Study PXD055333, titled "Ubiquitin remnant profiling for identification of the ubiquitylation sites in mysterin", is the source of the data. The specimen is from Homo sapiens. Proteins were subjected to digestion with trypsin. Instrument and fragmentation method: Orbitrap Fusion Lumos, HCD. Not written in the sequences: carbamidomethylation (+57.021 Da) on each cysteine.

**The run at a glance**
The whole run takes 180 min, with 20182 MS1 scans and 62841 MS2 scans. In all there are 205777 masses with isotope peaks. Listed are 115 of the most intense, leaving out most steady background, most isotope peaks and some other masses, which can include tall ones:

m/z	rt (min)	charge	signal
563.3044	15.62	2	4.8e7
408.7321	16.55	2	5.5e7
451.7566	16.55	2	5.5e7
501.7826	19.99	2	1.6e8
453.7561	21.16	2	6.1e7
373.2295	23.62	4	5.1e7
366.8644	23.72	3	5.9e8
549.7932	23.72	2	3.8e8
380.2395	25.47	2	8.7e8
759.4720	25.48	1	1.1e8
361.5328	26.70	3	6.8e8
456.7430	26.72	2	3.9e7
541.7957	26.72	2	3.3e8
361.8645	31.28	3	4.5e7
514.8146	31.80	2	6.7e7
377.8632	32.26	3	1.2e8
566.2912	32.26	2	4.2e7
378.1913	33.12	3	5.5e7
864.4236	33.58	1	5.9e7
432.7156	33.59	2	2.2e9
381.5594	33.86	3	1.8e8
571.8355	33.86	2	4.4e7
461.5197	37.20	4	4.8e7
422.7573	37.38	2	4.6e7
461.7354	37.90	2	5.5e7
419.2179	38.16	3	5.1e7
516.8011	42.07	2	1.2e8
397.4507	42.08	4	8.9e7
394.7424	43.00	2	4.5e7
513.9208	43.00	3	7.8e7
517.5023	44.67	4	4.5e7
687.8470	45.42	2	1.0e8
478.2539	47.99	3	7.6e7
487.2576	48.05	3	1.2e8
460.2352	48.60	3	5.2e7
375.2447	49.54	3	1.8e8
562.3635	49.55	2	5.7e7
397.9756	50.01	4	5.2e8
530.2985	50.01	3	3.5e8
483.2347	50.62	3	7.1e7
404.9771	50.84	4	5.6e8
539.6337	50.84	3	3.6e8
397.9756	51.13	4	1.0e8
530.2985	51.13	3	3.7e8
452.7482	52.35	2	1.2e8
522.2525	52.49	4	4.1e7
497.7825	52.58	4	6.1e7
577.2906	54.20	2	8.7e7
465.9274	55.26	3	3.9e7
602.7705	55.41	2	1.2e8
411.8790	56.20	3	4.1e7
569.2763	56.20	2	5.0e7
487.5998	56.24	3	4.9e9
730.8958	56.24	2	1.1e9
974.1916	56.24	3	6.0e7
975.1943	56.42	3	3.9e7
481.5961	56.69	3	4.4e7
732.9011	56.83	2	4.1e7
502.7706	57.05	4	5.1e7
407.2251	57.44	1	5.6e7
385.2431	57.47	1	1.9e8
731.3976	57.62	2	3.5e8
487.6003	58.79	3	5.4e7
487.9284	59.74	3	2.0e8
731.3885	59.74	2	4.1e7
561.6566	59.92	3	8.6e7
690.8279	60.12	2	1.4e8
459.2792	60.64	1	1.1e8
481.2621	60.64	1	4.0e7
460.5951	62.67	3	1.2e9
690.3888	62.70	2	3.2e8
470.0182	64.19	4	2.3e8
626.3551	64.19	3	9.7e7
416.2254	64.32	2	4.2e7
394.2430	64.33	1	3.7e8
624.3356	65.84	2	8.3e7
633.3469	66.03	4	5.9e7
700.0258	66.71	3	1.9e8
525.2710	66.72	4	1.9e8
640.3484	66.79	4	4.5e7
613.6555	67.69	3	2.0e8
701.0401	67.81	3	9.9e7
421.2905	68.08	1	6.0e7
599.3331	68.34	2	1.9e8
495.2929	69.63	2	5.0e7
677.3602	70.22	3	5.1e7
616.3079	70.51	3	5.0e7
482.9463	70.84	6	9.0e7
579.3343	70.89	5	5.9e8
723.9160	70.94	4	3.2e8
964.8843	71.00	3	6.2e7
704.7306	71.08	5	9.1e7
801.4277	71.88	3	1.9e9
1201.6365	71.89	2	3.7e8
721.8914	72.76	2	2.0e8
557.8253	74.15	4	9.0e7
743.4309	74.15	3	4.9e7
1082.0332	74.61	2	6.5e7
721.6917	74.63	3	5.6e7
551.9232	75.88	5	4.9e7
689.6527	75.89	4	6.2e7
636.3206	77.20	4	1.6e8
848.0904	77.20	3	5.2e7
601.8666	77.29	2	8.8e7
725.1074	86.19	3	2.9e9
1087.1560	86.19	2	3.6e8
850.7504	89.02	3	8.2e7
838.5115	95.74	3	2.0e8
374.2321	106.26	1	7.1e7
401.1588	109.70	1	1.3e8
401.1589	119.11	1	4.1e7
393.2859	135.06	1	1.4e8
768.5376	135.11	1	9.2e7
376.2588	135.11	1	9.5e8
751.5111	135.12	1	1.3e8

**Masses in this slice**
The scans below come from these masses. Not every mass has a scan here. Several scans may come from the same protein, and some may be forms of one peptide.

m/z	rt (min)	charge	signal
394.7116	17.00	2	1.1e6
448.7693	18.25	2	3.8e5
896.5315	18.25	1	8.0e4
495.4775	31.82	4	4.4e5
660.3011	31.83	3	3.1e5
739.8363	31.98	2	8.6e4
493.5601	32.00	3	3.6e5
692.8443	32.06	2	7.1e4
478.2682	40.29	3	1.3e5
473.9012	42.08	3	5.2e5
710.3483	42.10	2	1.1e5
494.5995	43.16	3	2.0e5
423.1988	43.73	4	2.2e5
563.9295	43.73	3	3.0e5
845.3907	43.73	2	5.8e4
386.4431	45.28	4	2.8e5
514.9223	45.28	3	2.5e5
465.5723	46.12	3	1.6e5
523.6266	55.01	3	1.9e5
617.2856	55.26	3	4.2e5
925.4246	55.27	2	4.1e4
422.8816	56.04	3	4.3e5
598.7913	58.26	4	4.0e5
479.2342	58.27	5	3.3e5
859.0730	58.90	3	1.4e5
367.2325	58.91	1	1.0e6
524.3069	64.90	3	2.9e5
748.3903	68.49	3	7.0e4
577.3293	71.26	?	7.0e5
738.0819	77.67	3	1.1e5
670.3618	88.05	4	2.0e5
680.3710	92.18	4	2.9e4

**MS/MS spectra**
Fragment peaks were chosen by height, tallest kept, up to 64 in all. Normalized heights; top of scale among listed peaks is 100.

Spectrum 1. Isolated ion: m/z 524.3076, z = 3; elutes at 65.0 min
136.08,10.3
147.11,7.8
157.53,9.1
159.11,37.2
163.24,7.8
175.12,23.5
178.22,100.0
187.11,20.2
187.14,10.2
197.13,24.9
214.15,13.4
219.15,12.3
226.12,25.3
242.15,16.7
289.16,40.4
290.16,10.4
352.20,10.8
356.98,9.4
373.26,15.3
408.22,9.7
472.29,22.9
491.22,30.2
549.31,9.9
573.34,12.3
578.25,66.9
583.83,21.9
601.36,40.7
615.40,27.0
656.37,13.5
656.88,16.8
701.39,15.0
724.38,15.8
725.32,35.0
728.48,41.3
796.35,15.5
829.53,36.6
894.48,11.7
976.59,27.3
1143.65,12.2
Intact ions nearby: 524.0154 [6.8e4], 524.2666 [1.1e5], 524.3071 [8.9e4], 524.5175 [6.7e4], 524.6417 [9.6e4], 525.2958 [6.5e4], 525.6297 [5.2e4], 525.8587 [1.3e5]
Peptide: QLQPQFTLK[GG]VVR (0.99)
Marked peaks: [(175.12, "y1"), (373.26, "y3"), (615.40, "y4"), (728.48, "y5"), (829.53, "y6"), (976.59, "y7"), (601.36, "y9²⁺"), (242.15, "b2"), (656.37, "y10-H2O²⁺"), (656.88, "y10-NH3²⁺"), (352.20, "b3-H2O"), (724.38, "b6-H2O"), (214.15, "a2")]

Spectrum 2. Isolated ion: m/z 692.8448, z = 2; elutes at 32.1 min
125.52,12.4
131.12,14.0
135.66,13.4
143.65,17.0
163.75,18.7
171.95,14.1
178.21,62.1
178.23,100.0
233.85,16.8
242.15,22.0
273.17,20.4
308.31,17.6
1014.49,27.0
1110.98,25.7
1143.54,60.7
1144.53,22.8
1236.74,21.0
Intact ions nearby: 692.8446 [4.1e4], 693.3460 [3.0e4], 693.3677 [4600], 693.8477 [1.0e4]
Peptide: LQEEEQK[GG]NPR (0.60)
Marked peaks: [(1014.49, "y7"), (1143.54, "y8"), (242.15, "b2")]

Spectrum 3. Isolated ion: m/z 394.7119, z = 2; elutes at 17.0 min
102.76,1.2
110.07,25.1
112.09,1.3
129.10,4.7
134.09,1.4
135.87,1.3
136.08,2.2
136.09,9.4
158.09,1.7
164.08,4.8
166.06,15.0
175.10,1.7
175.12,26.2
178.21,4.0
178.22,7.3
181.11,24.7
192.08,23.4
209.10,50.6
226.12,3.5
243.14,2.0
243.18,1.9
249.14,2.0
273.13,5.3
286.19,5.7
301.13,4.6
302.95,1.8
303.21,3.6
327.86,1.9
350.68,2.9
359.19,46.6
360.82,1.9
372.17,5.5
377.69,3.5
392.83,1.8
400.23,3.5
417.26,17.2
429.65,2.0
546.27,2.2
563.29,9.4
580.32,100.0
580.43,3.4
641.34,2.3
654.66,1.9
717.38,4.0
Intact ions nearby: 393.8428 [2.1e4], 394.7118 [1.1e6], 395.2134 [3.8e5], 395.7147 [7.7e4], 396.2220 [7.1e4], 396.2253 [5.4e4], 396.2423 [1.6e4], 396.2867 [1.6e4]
Peptide: no reliable match

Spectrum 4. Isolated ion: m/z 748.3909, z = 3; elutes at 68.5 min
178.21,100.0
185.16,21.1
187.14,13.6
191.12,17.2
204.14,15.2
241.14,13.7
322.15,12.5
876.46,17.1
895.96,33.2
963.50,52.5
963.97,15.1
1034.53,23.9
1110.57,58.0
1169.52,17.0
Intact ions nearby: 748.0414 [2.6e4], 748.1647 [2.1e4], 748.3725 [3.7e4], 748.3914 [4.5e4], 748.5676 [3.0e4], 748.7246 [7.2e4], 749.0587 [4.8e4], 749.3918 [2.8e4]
Peptide: AFSK[GG]QASTVVFSDTVVVSEK (0.60)
Marked peaks: [(876.46, "y8"), (963.50, "y9"), (1110.57, "y10"), (1034.53, "b9"), (191.12, "a2")]

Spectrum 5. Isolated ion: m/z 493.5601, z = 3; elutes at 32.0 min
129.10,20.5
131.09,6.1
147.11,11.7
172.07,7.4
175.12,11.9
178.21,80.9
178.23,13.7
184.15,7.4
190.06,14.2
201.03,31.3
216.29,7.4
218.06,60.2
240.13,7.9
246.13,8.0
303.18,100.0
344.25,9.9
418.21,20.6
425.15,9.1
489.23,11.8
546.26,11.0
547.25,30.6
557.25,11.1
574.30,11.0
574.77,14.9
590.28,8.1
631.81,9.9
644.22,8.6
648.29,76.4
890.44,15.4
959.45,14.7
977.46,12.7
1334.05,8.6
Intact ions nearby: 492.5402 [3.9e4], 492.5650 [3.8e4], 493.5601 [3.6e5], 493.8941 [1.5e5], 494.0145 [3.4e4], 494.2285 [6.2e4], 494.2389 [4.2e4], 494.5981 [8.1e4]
Peptide: GCLGNSK[GG]TEDQR (0.99)
Marked peaks: [(175.12, "y1"), (303.18, "y2"), (418.21, "y3"), (547.25, "y4"), (648.29, "y5"), (890.44, "y6"), (977.46, "y7"), (489.23, "y7²⁺"), (546.26, "y8²⁺"), (574.77, "y9²⁺"), (218.06, "b2"), (959.45, "y7-H2O"), (190.06, "a2"), (172.07, "GN internal")]

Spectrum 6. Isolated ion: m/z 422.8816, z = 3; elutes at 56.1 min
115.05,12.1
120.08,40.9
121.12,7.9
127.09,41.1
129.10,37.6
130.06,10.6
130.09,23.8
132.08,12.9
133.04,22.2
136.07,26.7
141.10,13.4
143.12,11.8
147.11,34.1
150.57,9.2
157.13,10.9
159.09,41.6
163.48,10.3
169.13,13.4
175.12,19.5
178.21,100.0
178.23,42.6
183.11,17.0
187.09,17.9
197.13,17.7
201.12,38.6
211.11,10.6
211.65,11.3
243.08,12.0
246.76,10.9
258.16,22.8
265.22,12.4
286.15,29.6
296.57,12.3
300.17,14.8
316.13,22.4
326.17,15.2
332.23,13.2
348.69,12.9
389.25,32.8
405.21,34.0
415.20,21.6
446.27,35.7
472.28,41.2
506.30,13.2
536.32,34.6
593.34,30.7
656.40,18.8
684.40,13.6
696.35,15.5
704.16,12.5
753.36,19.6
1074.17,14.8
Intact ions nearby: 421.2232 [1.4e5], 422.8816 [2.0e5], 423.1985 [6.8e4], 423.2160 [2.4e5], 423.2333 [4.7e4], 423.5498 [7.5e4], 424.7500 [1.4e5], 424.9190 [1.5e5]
Peptide: VWEVCFGK[GG]K (0.99)
Marked peaks: [(147.11, "y1"), (389.25, "y2"), (446.27, "y3"), (593.34, "y4"), (753.36, "y5"), (286.15, "b2"), (415.20, "b3"), (129.10, "y1-H2O"), (130.09, "y1-NH3"), (258.16, "a2"), (120.08, "imm. F"), (133.04, "imm. C(cam)"), (159.09, "imm. W")]

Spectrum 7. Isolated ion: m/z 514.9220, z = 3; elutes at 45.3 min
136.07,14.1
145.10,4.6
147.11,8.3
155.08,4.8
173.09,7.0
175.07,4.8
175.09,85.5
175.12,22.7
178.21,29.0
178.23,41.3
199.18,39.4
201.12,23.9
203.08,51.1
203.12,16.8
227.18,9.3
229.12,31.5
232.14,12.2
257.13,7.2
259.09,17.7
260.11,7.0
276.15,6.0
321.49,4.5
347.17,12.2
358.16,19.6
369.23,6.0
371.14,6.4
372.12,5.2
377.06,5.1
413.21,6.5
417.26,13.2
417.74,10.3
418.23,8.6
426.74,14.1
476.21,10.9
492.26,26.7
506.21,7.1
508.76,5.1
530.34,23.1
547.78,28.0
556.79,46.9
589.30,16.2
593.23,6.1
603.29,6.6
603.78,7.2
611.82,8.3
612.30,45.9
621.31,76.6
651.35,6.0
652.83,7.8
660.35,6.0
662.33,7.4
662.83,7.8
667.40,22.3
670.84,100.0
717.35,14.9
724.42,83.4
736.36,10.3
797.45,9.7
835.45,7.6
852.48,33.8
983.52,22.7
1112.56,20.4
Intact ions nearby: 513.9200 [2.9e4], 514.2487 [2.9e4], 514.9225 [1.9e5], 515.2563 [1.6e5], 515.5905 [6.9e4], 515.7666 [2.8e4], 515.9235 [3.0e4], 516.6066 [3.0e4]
Peptide: AMVEEMQGHLK[GG]R (0.99)
Marked peaks: [(175.12, "y1"), (417.26, "y2"), (530.34, "y3"), (667.40, "y4"), (724.42, "y5"), (852.48, "y6"), (426.74, "y6²⁺"), (983.52, "y7"), (492.26, "y7²⁺"), (1112.56, "y8"), (556.79, "y8²⁺"), (621.31, "y9²⁺"), (670.84, "y10²⁺"), (736.36, "y11²⁺"), (203.08, "b2"), (835.45, "y6-NH3"), (418.23, "y6-NH3²⁺"), (547.78, "y8-H2O²⁺"), (612.30, "y9-H2O²⁺"), (662.33, "y10-NH3²⁺"), (175.09, "a2"), (201.12, "VE-CO internal"), (229.12, "VE internal"), (259.09, "EE internal"), (260.11, "MQ internal"), (358.16, "VEE internal"), (662.83, "y10-NH3²⁺ M+1")]

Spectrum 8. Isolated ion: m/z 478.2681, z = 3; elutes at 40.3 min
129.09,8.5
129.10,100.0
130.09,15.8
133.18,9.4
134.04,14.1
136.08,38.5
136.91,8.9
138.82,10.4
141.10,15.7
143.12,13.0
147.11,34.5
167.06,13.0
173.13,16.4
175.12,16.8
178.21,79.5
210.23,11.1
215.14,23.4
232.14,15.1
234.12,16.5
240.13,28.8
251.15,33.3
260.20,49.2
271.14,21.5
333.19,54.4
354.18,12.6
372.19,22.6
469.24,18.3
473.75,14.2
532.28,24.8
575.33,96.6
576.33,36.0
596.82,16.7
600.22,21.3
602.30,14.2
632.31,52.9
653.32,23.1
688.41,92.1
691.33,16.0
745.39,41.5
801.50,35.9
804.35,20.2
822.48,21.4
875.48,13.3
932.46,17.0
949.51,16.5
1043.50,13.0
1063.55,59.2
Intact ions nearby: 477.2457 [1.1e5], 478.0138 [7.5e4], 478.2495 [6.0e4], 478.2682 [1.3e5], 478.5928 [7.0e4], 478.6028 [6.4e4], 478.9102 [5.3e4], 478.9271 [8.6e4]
Peptide: KQDPYLLK[GG]TGR (0.99)
Marked peaks: [(175.12, "y1"), (232.14, "y2"), (333.19, "y3"), (575.33, "y4"), (688.41, "y5"), (801.50, "y6"), (372.19, "b3"), (469.24, "b4"), (632.31, "b5"), (745.39, "b6"), (240.13, "b2-NH3"), (354.18, "b3-H2O"), (136.08, "imm. Y")]

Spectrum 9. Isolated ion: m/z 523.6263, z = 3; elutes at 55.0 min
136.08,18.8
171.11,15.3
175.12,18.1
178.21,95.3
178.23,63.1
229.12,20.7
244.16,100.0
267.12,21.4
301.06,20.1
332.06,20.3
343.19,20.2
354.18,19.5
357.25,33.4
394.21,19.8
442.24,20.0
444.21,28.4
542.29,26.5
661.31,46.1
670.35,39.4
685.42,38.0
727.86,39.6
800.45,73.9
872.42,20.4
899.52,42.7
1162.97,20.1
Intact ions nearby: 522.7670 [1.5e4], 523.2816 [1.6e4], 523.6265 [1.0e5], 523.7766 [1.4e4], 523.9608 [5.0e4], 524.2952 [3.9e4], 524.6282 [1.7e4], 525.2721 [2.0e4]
Peptide: IDQK[GG]AVDSQILPK (0.99)
Marked peaks: [(244.16, "y2"), (357.25, "y3"), (685.42, "y6"), (800.45, "y7"), (899.52, "y8"), (229.12, "b2"), (670.35, "b5"), (442.24, "QK[GG]A internal"), (444.21, "DSQI internal")]

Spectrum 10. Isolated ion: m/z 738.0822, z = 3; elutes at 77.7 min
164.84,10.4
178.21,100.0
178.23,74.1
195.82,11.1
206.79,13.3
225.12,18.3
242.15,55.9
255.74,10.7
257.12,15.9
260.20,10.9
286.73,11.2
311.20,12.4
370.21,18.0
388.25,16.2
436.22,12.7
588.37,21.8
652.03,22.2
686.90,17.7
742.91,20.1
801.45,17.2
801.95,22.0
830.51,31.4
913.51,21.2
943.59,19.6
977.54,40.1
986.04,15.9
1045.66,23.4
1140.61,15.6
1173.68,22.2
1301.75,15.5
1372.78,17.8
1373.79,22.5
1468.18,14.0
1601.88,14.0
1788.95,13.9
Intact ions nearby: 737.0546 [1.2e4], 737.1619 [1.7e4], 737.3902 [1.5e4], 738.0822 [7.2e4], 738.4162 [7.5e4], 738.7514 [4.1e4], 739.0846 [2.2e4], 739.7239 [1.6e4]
Peptide: LQQQLTQAQETLK[GG]SLGALK (0.99)
Marked peaks: [(260.20, "y2"), (388.25, "y4"), (588.37, "y6"), (830.51, "y7"), (943.59, "y8"), (1173.68, "y10"), (1301.75, "y11"), (1372.78, "y12"), (686.90, "y12²⁺"), (1601.88, "y14"), (801.45, "y14²⁺"), (986.04, "y17²⁺"), (242.15, "b2"), (370.21, "b3"), (913.51, "y16-NH3²⁺"), (977.54, "y17-NH3²⁺"), (225.12, "b2-NH3"), (257.12, "QQ internal"), (801.95, "y14²⁺ M+1"), (1373.79, "y12 M+1")]

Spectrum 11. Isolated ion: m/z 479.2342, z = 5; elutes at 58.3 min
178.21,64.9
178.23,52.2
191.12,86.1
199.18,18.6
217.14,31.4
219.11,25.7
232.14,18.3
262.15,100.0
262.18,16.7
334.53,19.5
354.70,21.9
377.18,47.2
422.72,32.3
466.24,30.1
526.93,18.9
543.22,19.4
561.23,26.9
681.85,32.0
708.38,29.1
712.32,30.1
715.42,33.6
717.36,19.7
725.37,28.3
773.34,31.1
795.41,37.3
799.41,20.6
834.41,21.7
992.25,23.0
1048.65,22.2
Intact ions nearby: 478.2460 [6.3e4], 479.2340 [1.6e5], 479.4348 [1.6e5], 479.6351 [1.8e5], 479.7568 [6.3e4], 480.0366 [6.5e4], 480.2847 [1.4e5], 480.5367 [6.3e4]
Peptide: AFELK[GG]GHSAAVHSFAFSNDSR (0.90)
Marked peaks: [(262.15, "y2"), (377.18, "y3"), (219.11, "b2"), (681.85, "b12²⁺"), (725.37, "b13²⁺"), (834.41, "b15²⁺"), (561.23, "y5-NH3"), (191.12, "a2")]

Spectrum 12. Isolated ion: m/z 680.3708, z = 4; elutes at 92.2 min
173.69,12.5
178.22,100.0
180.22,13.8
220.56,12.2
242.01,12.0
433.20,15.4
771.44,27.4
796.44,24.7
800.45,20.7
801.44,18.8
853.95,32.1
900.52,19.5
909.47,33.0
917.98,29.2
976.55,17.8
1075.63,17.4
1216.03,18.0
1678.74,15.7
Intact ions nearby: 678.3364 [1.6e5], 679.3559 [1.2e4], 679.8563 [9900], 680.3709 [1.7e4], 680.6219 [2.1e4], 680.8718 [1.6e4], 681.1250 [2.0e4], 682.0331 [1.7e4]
Peptide: SK[GG]TGLGLLQDSGLCVVADKLNFIR (0.90)
Marked peaks: [(976.55, "y8"), (1075.63, "y9"), (796.44, "y14²⁺"), (853.95, "y15²⁺"), (917.98, "y16²⁺"), (771.44, "b7"), (909.47, "y16-NH3²⁺")]

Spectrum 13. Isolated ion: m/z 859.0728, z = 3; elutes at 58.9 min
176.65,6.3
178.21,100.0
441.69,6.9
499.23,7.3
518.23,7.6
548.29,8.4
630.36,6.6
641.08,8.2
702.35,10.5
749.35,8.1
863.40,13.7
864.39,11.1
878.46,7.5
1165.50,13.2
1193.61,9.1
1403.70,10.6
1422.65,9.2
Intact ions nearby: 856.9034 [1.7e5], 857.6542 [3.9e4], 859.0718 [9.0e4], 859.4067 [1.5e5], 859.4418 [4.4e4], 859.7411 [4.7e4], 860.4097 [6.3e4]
Peptide: VSGFK[GG]VYSLGEENSTNNSTGQSR (0.60)
Marked peaks: [(749.35, "y7"), (863.40, "y8"), (1165.50, "y11"), (548.29, "b9²⁺")]

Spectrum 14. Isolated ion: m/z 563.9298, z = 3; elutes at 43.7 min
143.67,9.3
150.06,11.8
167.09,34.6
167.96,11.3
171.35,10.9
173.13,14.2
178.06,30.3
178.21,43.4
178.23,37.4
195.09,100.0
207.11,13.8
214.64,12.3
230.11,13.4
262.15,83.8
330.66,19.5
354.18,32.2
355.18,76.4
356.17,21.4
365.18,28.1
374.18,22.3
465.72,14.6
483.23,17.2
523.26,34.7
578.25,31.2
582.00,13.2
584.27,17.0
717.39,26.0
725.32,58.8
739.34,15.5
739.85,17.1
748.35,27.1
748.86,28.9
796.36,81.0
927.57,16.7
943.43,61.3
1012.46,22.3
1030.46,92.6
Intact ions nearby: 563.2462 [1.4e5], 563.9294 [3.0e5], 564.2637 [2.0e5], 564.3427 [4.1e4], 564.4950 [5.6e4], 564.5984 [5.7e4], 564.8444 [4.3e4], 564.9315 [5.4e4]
Against scan 11, the neutral mass is about 702.37 Da lighter. Shared peaks include scan 11's y2. Moved by the same mass, divided by the ion's charge: scan 11's b12²⁺ to 330.66 (b7²⁺ here), b13²⁺ to 374.18 (b8²⁺ here), b15²⁺ to 483.23 (b10²⁺ here).
Peptide: GHSAAVHSFAFSNDSR (0.99)
Marked peaks: [(262.15, "y2"), (578.25, "y5"), (725.32, "y6"), (796.36, "y7"), (943.43, "y8"), (1030.46, "y9"), (584.27, "y10²⁺"), (748.35, "y14²⁺"), (195.09, "b2"), (523.26, "b6"), (330.66, "b7²⁺"), (374.18, "b8²⁺"), (483.23, "b10²⁺"), (739.34, "y14-H2O²⁺"), (365.18, "b8-H2O²⁺"), (167.09, "a2"), (230.11, "SAA internal"), (748.86, "y14²⁺ M+1")]

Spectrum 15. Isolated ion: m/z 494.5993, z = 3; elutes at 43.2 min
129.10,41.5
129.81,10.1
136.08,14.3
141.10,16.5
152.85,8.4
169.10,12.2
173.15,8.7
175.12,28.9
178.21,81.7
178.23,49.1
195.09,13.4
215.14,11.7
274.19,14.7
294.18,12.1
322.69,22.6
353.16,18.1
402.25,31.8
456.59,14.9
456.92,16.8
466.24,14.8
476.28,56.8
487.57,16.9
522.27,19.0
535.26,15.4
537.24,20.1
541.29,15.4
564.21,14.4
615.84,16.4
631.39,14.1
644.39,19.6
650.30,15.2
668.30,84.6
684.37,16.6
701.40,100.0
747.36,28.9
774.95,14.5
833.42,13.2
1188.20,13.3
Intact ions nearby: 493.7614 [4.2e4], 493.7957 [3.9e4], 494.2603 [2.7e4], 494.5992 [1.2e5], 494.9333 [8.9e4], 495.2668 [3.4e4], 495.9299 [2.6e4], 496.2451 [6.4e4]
Peptide: HGGTLSDLGK[GG]QVR (0.99)
Marked peaks: [(175.12, "y1"), (274.19, "y2"), (402.25, "y3"), (644.39, "y4"), (322.69, "y4²⁺"), (701.40, "y5"), (615.84, "y10²⁺"), (195.09, "b2"), (353.16, "b4"), (466.24, "b5"), (668.30, "b7"), (684.37, "y5-NH3"), (535.26, "b6-H2O"), (215.14, "TL internal")]

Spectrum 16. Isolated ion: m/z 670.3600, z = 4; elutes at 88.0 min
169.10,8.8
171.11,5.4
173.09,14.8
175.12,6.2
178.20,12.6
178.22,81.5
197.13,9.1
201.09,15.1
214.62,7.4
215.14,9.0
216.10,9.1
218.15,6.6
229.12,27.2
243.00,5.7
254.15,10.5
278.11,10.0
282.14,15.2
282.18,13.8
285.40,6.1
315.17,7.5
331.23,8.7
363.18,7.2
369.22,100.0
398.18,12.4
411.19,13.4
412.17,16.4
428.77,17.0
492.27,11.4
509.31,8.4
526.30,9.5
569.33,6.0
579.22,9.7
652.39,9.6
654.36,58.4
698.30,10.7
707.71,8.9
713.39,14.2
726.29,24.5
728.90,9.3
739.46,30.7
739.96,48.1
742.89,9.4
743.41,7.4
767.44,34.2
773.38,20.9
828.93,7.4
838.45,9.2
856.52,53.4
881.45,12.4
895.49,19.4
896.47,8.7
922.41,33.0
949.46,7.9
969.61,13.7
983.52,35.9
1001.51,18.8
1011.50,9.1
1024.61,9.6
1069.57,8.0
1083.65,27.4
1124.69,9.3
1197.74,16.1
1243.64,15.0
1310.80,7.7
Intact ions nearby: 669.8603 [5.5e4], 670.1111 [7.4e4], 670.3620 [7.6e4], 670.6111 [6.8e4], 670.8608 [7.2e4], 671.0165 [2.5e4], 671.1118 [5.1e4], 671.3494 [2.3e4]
Peptide: YYHDFPVYNPALLNLPK[GG]SVLAK at M+2 (0.85); YYHDFPVYNPALLNLPKSVLAK[GG] at M+2 (0.10); YYHDFPVYN[Deamidated]PALLNLPK[GG]SVLAK at M+1 (0.05)
Marked peaks for the leading candidate: [(218.15, "y2"), (331.23, "y3"), (856.52, "y7"), (428.77, "y7²⁺"), (969.61, "y8"), (1083.65, "y9"), (739.46, "y13²⁺"), (838.45, "y21³⁺"), (579.22, "b4"), (726.29, "b5"), (412.17, "b6²⁺"), (922.41, "b7"), (698.30, "a5"), (282.18, "PAL internal"), (509.31, "PALLN internal"), (526.30, "PK[GG]SV internal"), (739.96, "y13²⁺ M+1")]

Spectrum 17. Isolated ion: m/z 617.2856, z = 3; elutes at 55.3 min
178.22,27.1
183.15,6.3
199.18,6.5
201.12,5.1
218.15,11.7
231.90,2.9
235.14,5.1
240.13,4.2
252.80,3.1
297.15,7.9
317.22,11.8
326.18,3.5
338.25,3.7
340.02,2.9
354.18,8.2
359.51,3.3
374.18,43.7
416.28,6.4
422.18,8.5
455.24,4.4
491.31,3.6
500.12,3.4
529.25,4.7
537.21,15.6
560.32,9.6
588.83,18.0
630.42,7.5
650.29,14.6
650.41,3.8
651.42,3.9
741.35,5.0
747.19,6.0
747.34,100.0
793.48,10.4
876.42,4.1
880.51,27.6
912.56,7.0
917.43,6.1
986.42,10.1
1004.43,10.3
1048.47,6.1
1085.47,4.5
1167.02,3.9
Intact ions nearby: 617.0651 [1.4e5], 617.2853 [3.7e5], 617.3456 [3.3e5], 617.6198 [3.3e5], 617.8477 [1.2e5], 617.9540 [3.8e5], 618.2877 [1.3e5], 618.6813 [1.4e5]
Peptide: IAK[GG]DMEDSVPLDCSR (0.90)
Marked peaks: [(422.18, "y3"), (537.21, "y4"), (650.29, "y5"), (747.34, "y6"), (374.18, "y6²⁺"), (1048.47, "y9"), (1004.43, "b8"), (986.42, "b8-H2O")]

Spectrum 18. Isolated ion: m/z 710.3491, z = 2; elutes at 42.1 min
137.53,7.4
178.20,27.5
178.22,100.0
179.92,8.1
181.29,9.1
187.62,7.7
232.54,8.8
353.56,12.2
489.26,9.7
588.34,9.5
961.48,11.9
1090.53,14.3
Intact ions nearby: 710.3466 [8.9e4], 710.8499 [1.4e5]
Peptide: SK[GG]ENCVVDNIK (0.90)
Marked peaks: [(489.26, "y4"), (588.34, "y5"), (961.48, "y8"), (1090.53, "y9")]

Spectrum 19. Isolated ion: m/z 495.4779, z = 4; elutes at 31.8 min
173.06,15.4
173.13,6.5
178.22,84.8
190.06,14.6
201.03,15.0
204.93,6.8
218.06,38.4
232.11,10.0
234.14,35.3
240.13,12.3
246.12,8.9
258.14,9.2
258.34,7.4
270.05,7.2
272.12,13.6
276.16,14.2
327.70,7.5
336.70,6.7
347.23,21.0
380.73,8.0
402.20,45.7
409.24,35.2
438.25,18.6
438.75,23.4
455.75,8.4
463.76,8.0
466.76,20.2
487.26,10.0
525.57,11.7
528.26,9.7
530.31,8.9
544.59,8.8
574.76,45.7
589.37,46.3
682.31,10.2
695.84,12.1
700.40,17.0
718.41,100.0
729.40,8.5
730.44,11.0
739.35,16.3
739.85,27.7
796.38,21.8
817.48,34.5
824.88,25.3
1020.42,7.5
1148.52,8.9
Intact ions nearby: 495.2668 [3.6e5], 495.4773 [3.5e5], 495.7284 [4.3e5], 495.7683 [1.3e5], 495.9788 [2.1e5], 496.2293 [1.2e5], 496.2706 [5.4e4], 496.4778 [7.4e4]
Relative to scan 5, the neutral mass is about 500.22 Da heavier. Shared peaks include scan 5's b2. Moved by the same mass, divided by the ion's charge: that scan's y5 to 1148.52 (y9 here), y7²⁺ to 739.35 (y11²⁺ here), y8²⁺ to 796.38 (y12²⁺ here), y9²⁺ to 824.88 (y13²⁺ here).
Peptide: GCLGNSK[GG]TEDQRNEEK (0.99)
Marked peaks: [(276.16, "y2"), (402.20, "y6²⁺"), (1148.52, "y9"), (574.76, "y9²⁺"), (695.84, "y10²⁺"), (739.35, "y11²⁺"), (796.38, "y12²⁺"), (824.88, "y13²⁺"), (218.06, "b2"), (525.57, "b13³⁺"), (258.14, "y2-H2O"), (190.06, "a2"), (528.26, "QRNE internal"), (739.85, "y11²⁺ M+1")]

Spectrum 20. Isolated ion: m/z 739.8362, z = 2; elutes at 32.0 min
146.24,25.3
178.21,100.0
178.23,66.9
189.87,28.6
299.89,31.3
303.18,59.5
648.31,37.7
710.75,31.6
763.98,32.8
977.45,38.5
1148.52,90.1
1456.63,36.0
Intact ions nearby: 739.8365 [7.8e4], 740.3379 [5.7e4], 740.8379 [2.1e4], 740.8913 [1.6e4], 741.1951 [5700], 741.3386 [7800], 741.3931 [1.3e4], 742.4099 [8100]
Peptide: GCLGNSK[GG]TEDQR (0.90)
Marked peaks: [(303.18, "y2"), (977.45, "y7"), (1148.52, "y9")]

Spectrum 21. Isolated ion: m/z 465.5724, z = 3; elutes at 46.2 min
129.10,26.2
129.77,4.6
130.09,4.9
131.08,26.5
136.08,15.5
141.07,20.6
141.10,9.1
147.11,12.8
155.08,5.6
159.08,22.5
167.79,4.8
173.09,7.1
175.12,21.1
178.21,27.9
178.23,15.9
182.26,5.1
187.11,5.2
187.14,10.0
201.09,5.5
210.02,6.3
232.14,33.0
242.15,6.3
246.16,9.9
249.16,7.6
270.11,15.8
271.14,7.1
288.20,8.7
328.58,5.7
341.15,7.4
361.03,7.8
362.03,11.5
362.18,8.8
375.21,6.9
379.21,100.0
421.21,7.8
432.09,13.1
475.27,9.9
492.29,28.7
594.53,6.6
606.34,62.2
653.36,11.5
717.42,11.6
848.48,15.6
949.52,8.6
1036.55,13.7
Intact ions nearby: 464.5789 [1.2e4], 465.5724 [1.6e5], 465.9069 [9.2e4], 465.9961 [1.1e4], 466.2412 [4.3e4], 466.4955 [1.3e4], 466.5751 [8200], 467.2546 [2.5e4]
Peptide: GTEASTK[GG]NIFGR (0.99)
Marked peaks: [(175.12, "y1"), (232.14, "y2"), (379.21, "y3"), (492.29, "y4"), (606.34, "y5"), (848.48, "y6"), (949.52, "y7"), (475.27, "y7²⁺"), (1036.55, "y8"), (159.08, "b2"), (362.18, "y3-NH3"), (141.07, "b2-H2O"), (270.11, "b3-H2O"), (341.15, "b4-H2O"), (131.08, "a2"), (173.09, "EA-CO internal"), (201.09, "EA internal")]

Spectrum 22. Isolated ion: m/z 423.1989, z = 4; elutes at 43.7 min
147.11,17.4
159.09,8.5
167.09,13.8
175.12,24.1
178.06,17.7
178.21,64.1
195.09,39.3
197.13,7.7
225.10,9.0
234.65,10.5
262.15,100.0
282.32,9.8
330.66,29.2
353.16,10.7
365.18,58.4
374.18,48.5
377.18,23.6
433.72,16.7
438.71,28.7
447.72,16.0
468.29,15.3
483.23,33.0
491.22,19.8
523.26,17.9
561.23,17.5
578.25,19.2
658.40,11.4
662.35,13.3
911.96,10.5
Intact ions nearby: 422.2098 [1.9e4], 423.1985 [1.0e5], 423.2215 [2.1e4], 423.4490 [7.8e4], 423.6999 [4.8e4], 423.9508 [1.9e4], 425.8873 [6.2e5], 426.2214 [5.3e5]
Same neutral mass as scan 14, in a different charge state and at about the same time. The peaks in common include that scan's b2, b6, b7²⁺, b8²⁺, b10²⁺, y2 and y5.
Peptide: GHSAAVHSFAFSNDSR (0.99)
Marked peaks: [(175.12, "y1"), (262.15, "y2"), (377.18, "y3"), (491.22, "y4"), (578.25, "y5"), (195.09, "b2"), (353.16, "b4"), (523.26, "b6"), (330.66, "b7²⁺"), (374.18, "b8²⁺"), (447.72, "b9²⁺"), (483.23, "b10²⁺"), (561.23, "y5-NH3"), (365.18, "b8-H2O²⁺"), (438.71, "b9-H2O²⁺"), (167.09, "a2")]

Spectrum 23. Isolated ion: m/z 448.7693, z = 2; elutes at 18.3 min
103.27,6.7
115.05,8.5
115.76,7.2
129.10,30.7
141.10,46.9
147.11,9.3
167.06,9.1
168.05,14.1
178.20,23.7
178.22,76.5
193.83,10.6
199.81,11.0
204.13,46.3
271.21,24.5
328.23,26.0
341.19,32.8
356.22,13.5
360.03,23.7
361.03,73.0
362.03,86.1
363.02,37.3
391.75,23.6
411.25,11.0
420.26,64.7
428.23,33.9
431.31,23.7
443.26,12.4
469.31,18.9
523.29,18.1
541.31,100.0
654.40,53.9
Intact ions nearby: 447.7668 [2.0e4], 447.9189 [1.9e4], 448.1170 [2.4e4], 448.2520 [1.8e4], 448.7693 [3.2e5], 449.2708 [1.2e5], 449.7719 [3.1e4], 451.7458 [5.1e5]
Peptide: K[GG]LLSHGK (0.99)
Marked peaks: [(147.11, "y1"), (204.13, "y2"), (341.19, "y3"), (428.23, "y4"), (541.31, "y5"), (654.40, "y6"), (356.22, "b2"), (469.31, "b3"), (129.10, "y1-H2O"), (523.29, "y5-H2O"), (328.23, "a2")]

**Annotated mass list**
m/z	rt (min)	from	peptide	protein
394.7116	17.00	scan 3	not assigned	-
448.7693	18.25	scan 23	K[GG]LLSHGK	RPL6
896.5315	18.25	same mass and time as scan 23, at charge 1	K[GG]LLSHGK	RPL6
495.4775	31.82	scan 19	GCLGNSK[GG]TEDQRNEEK	GNAS
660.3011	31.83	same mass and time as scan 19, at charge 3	GCLGNSK[GG]TEDQRNEEK	GNAS
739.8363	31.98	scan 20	GCLGNSK[GG]TEDQR	GNAS
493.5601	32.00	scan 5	GCLGNSK[GG]TEDQR	GNAS
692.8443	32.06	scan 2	LQEEEQK[GG]NPR (uncertain)	VANGL2, if the peptide is right
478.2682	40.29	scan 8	KQDPYLLK[GG]TGR	TBL2
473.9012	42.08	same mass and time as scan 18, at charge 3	SK[GG]ENCVVDNIK	POLR1B
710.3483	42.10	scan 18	SK[GG]ENCVVDNIK	POLR1B
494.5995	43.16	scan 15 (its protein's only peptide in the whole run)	HGGTLSDLGK[GG]QVR	VMA12 (rests on one peptide)
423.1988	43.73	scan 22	GHSAAVHSFAFSNDSR	TBL2
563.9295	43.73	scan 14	GHSAAVHSFAFSNDSR	TBL2
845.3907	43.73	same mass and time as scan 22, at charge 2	GHSAAVHSFAFSNDSR	TBL2
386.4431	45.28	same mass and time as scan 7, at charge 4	AMVEEMQGHLK[GG]R	TBL2
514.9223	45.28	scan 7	AMVEEMQGHLK[GG]R	TBL2
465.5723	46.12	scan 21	GTEASTK[GG]NIFGR	CDK5RAP3
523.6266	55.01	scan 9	IDQK[GG]AVDSQILPK	RPL6
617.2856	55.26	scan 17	IAK[GG]DMEDSVPLDCSR	VANGL2
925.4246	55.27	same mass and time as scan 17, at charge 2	IAK[GG]DMEDSVPLDCSR	VANGL2
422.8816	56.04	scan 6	VWEVCFGK[GG]K	TBL2
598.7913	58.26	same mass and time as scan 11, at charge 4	AFELK[GG]GHSAAVHSFAFSNDSR	TBL2
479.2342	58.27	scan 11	AFELK[GG]GHSAAVHSFAFSNDSR	TBL2
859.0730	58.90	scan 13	VSGFK[GG]VYSLGEENSTNNSTGQSR (uncertain)	VANGL2, if the peptide is right
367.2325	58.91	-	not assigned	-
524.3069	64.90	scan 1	QLQPQFTLK[GG]VVR	VANGL2
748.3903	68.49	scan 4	AFSK[GG]QASTVVFSDTVVVSEK (uncertain)	UFL1, if the peptide is right
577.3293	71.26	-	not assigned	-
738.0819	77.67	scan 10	LQQQLTQAQETLK[GG]SLGALK	TBL2
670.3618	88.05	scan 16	YYHDFPVYNPALLNLPK[GG]SVLAK at M+2 (modification uncertain)	VANGL2
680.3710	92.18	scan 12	SK[GG]TGLGLLQDSGLCVVADKLNFIR	POLR1B

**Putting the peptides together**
- Scans 1, 16 and 17: 3 peptides of Vang-like protein 2 (VANGL2, Q9ULK5). These scans cover residues 91-105, 241-252 and 279-300 of its 521 residues. Scans 2 and 13 may belong here too.
- Scans 5, 19 and 20: 2 peptides of Guanine nucleotide-binding protein G(s) subunit alpha isoforms short (GNAS, P63092). These scans cover residues 2-17 of its 394 residues.
- Scans 6, 7, 8, 10, 11, 14 and 22: 6 peptides of Transducin beta-like protein 2 (TBL2, Q9Y4P3). These scans cover residues 255-263, 272-292, 315-325, 407-418 and 428-446 of its 447 residues.
- Scans 9 and 23: 2 peptides of Large ribosomal subunit protein eL6 (RPL6, Q02878). These scans cover residues 124-130 and 248-260 of its 288 residues.
- Scans 12 and 18: 2 peptides of DNA-directed RNA polymerase I subunit RPA2 (POLR1B, Q9H9Y6). These scans cover residues 441-464 and 843-853 of its 1135 residues.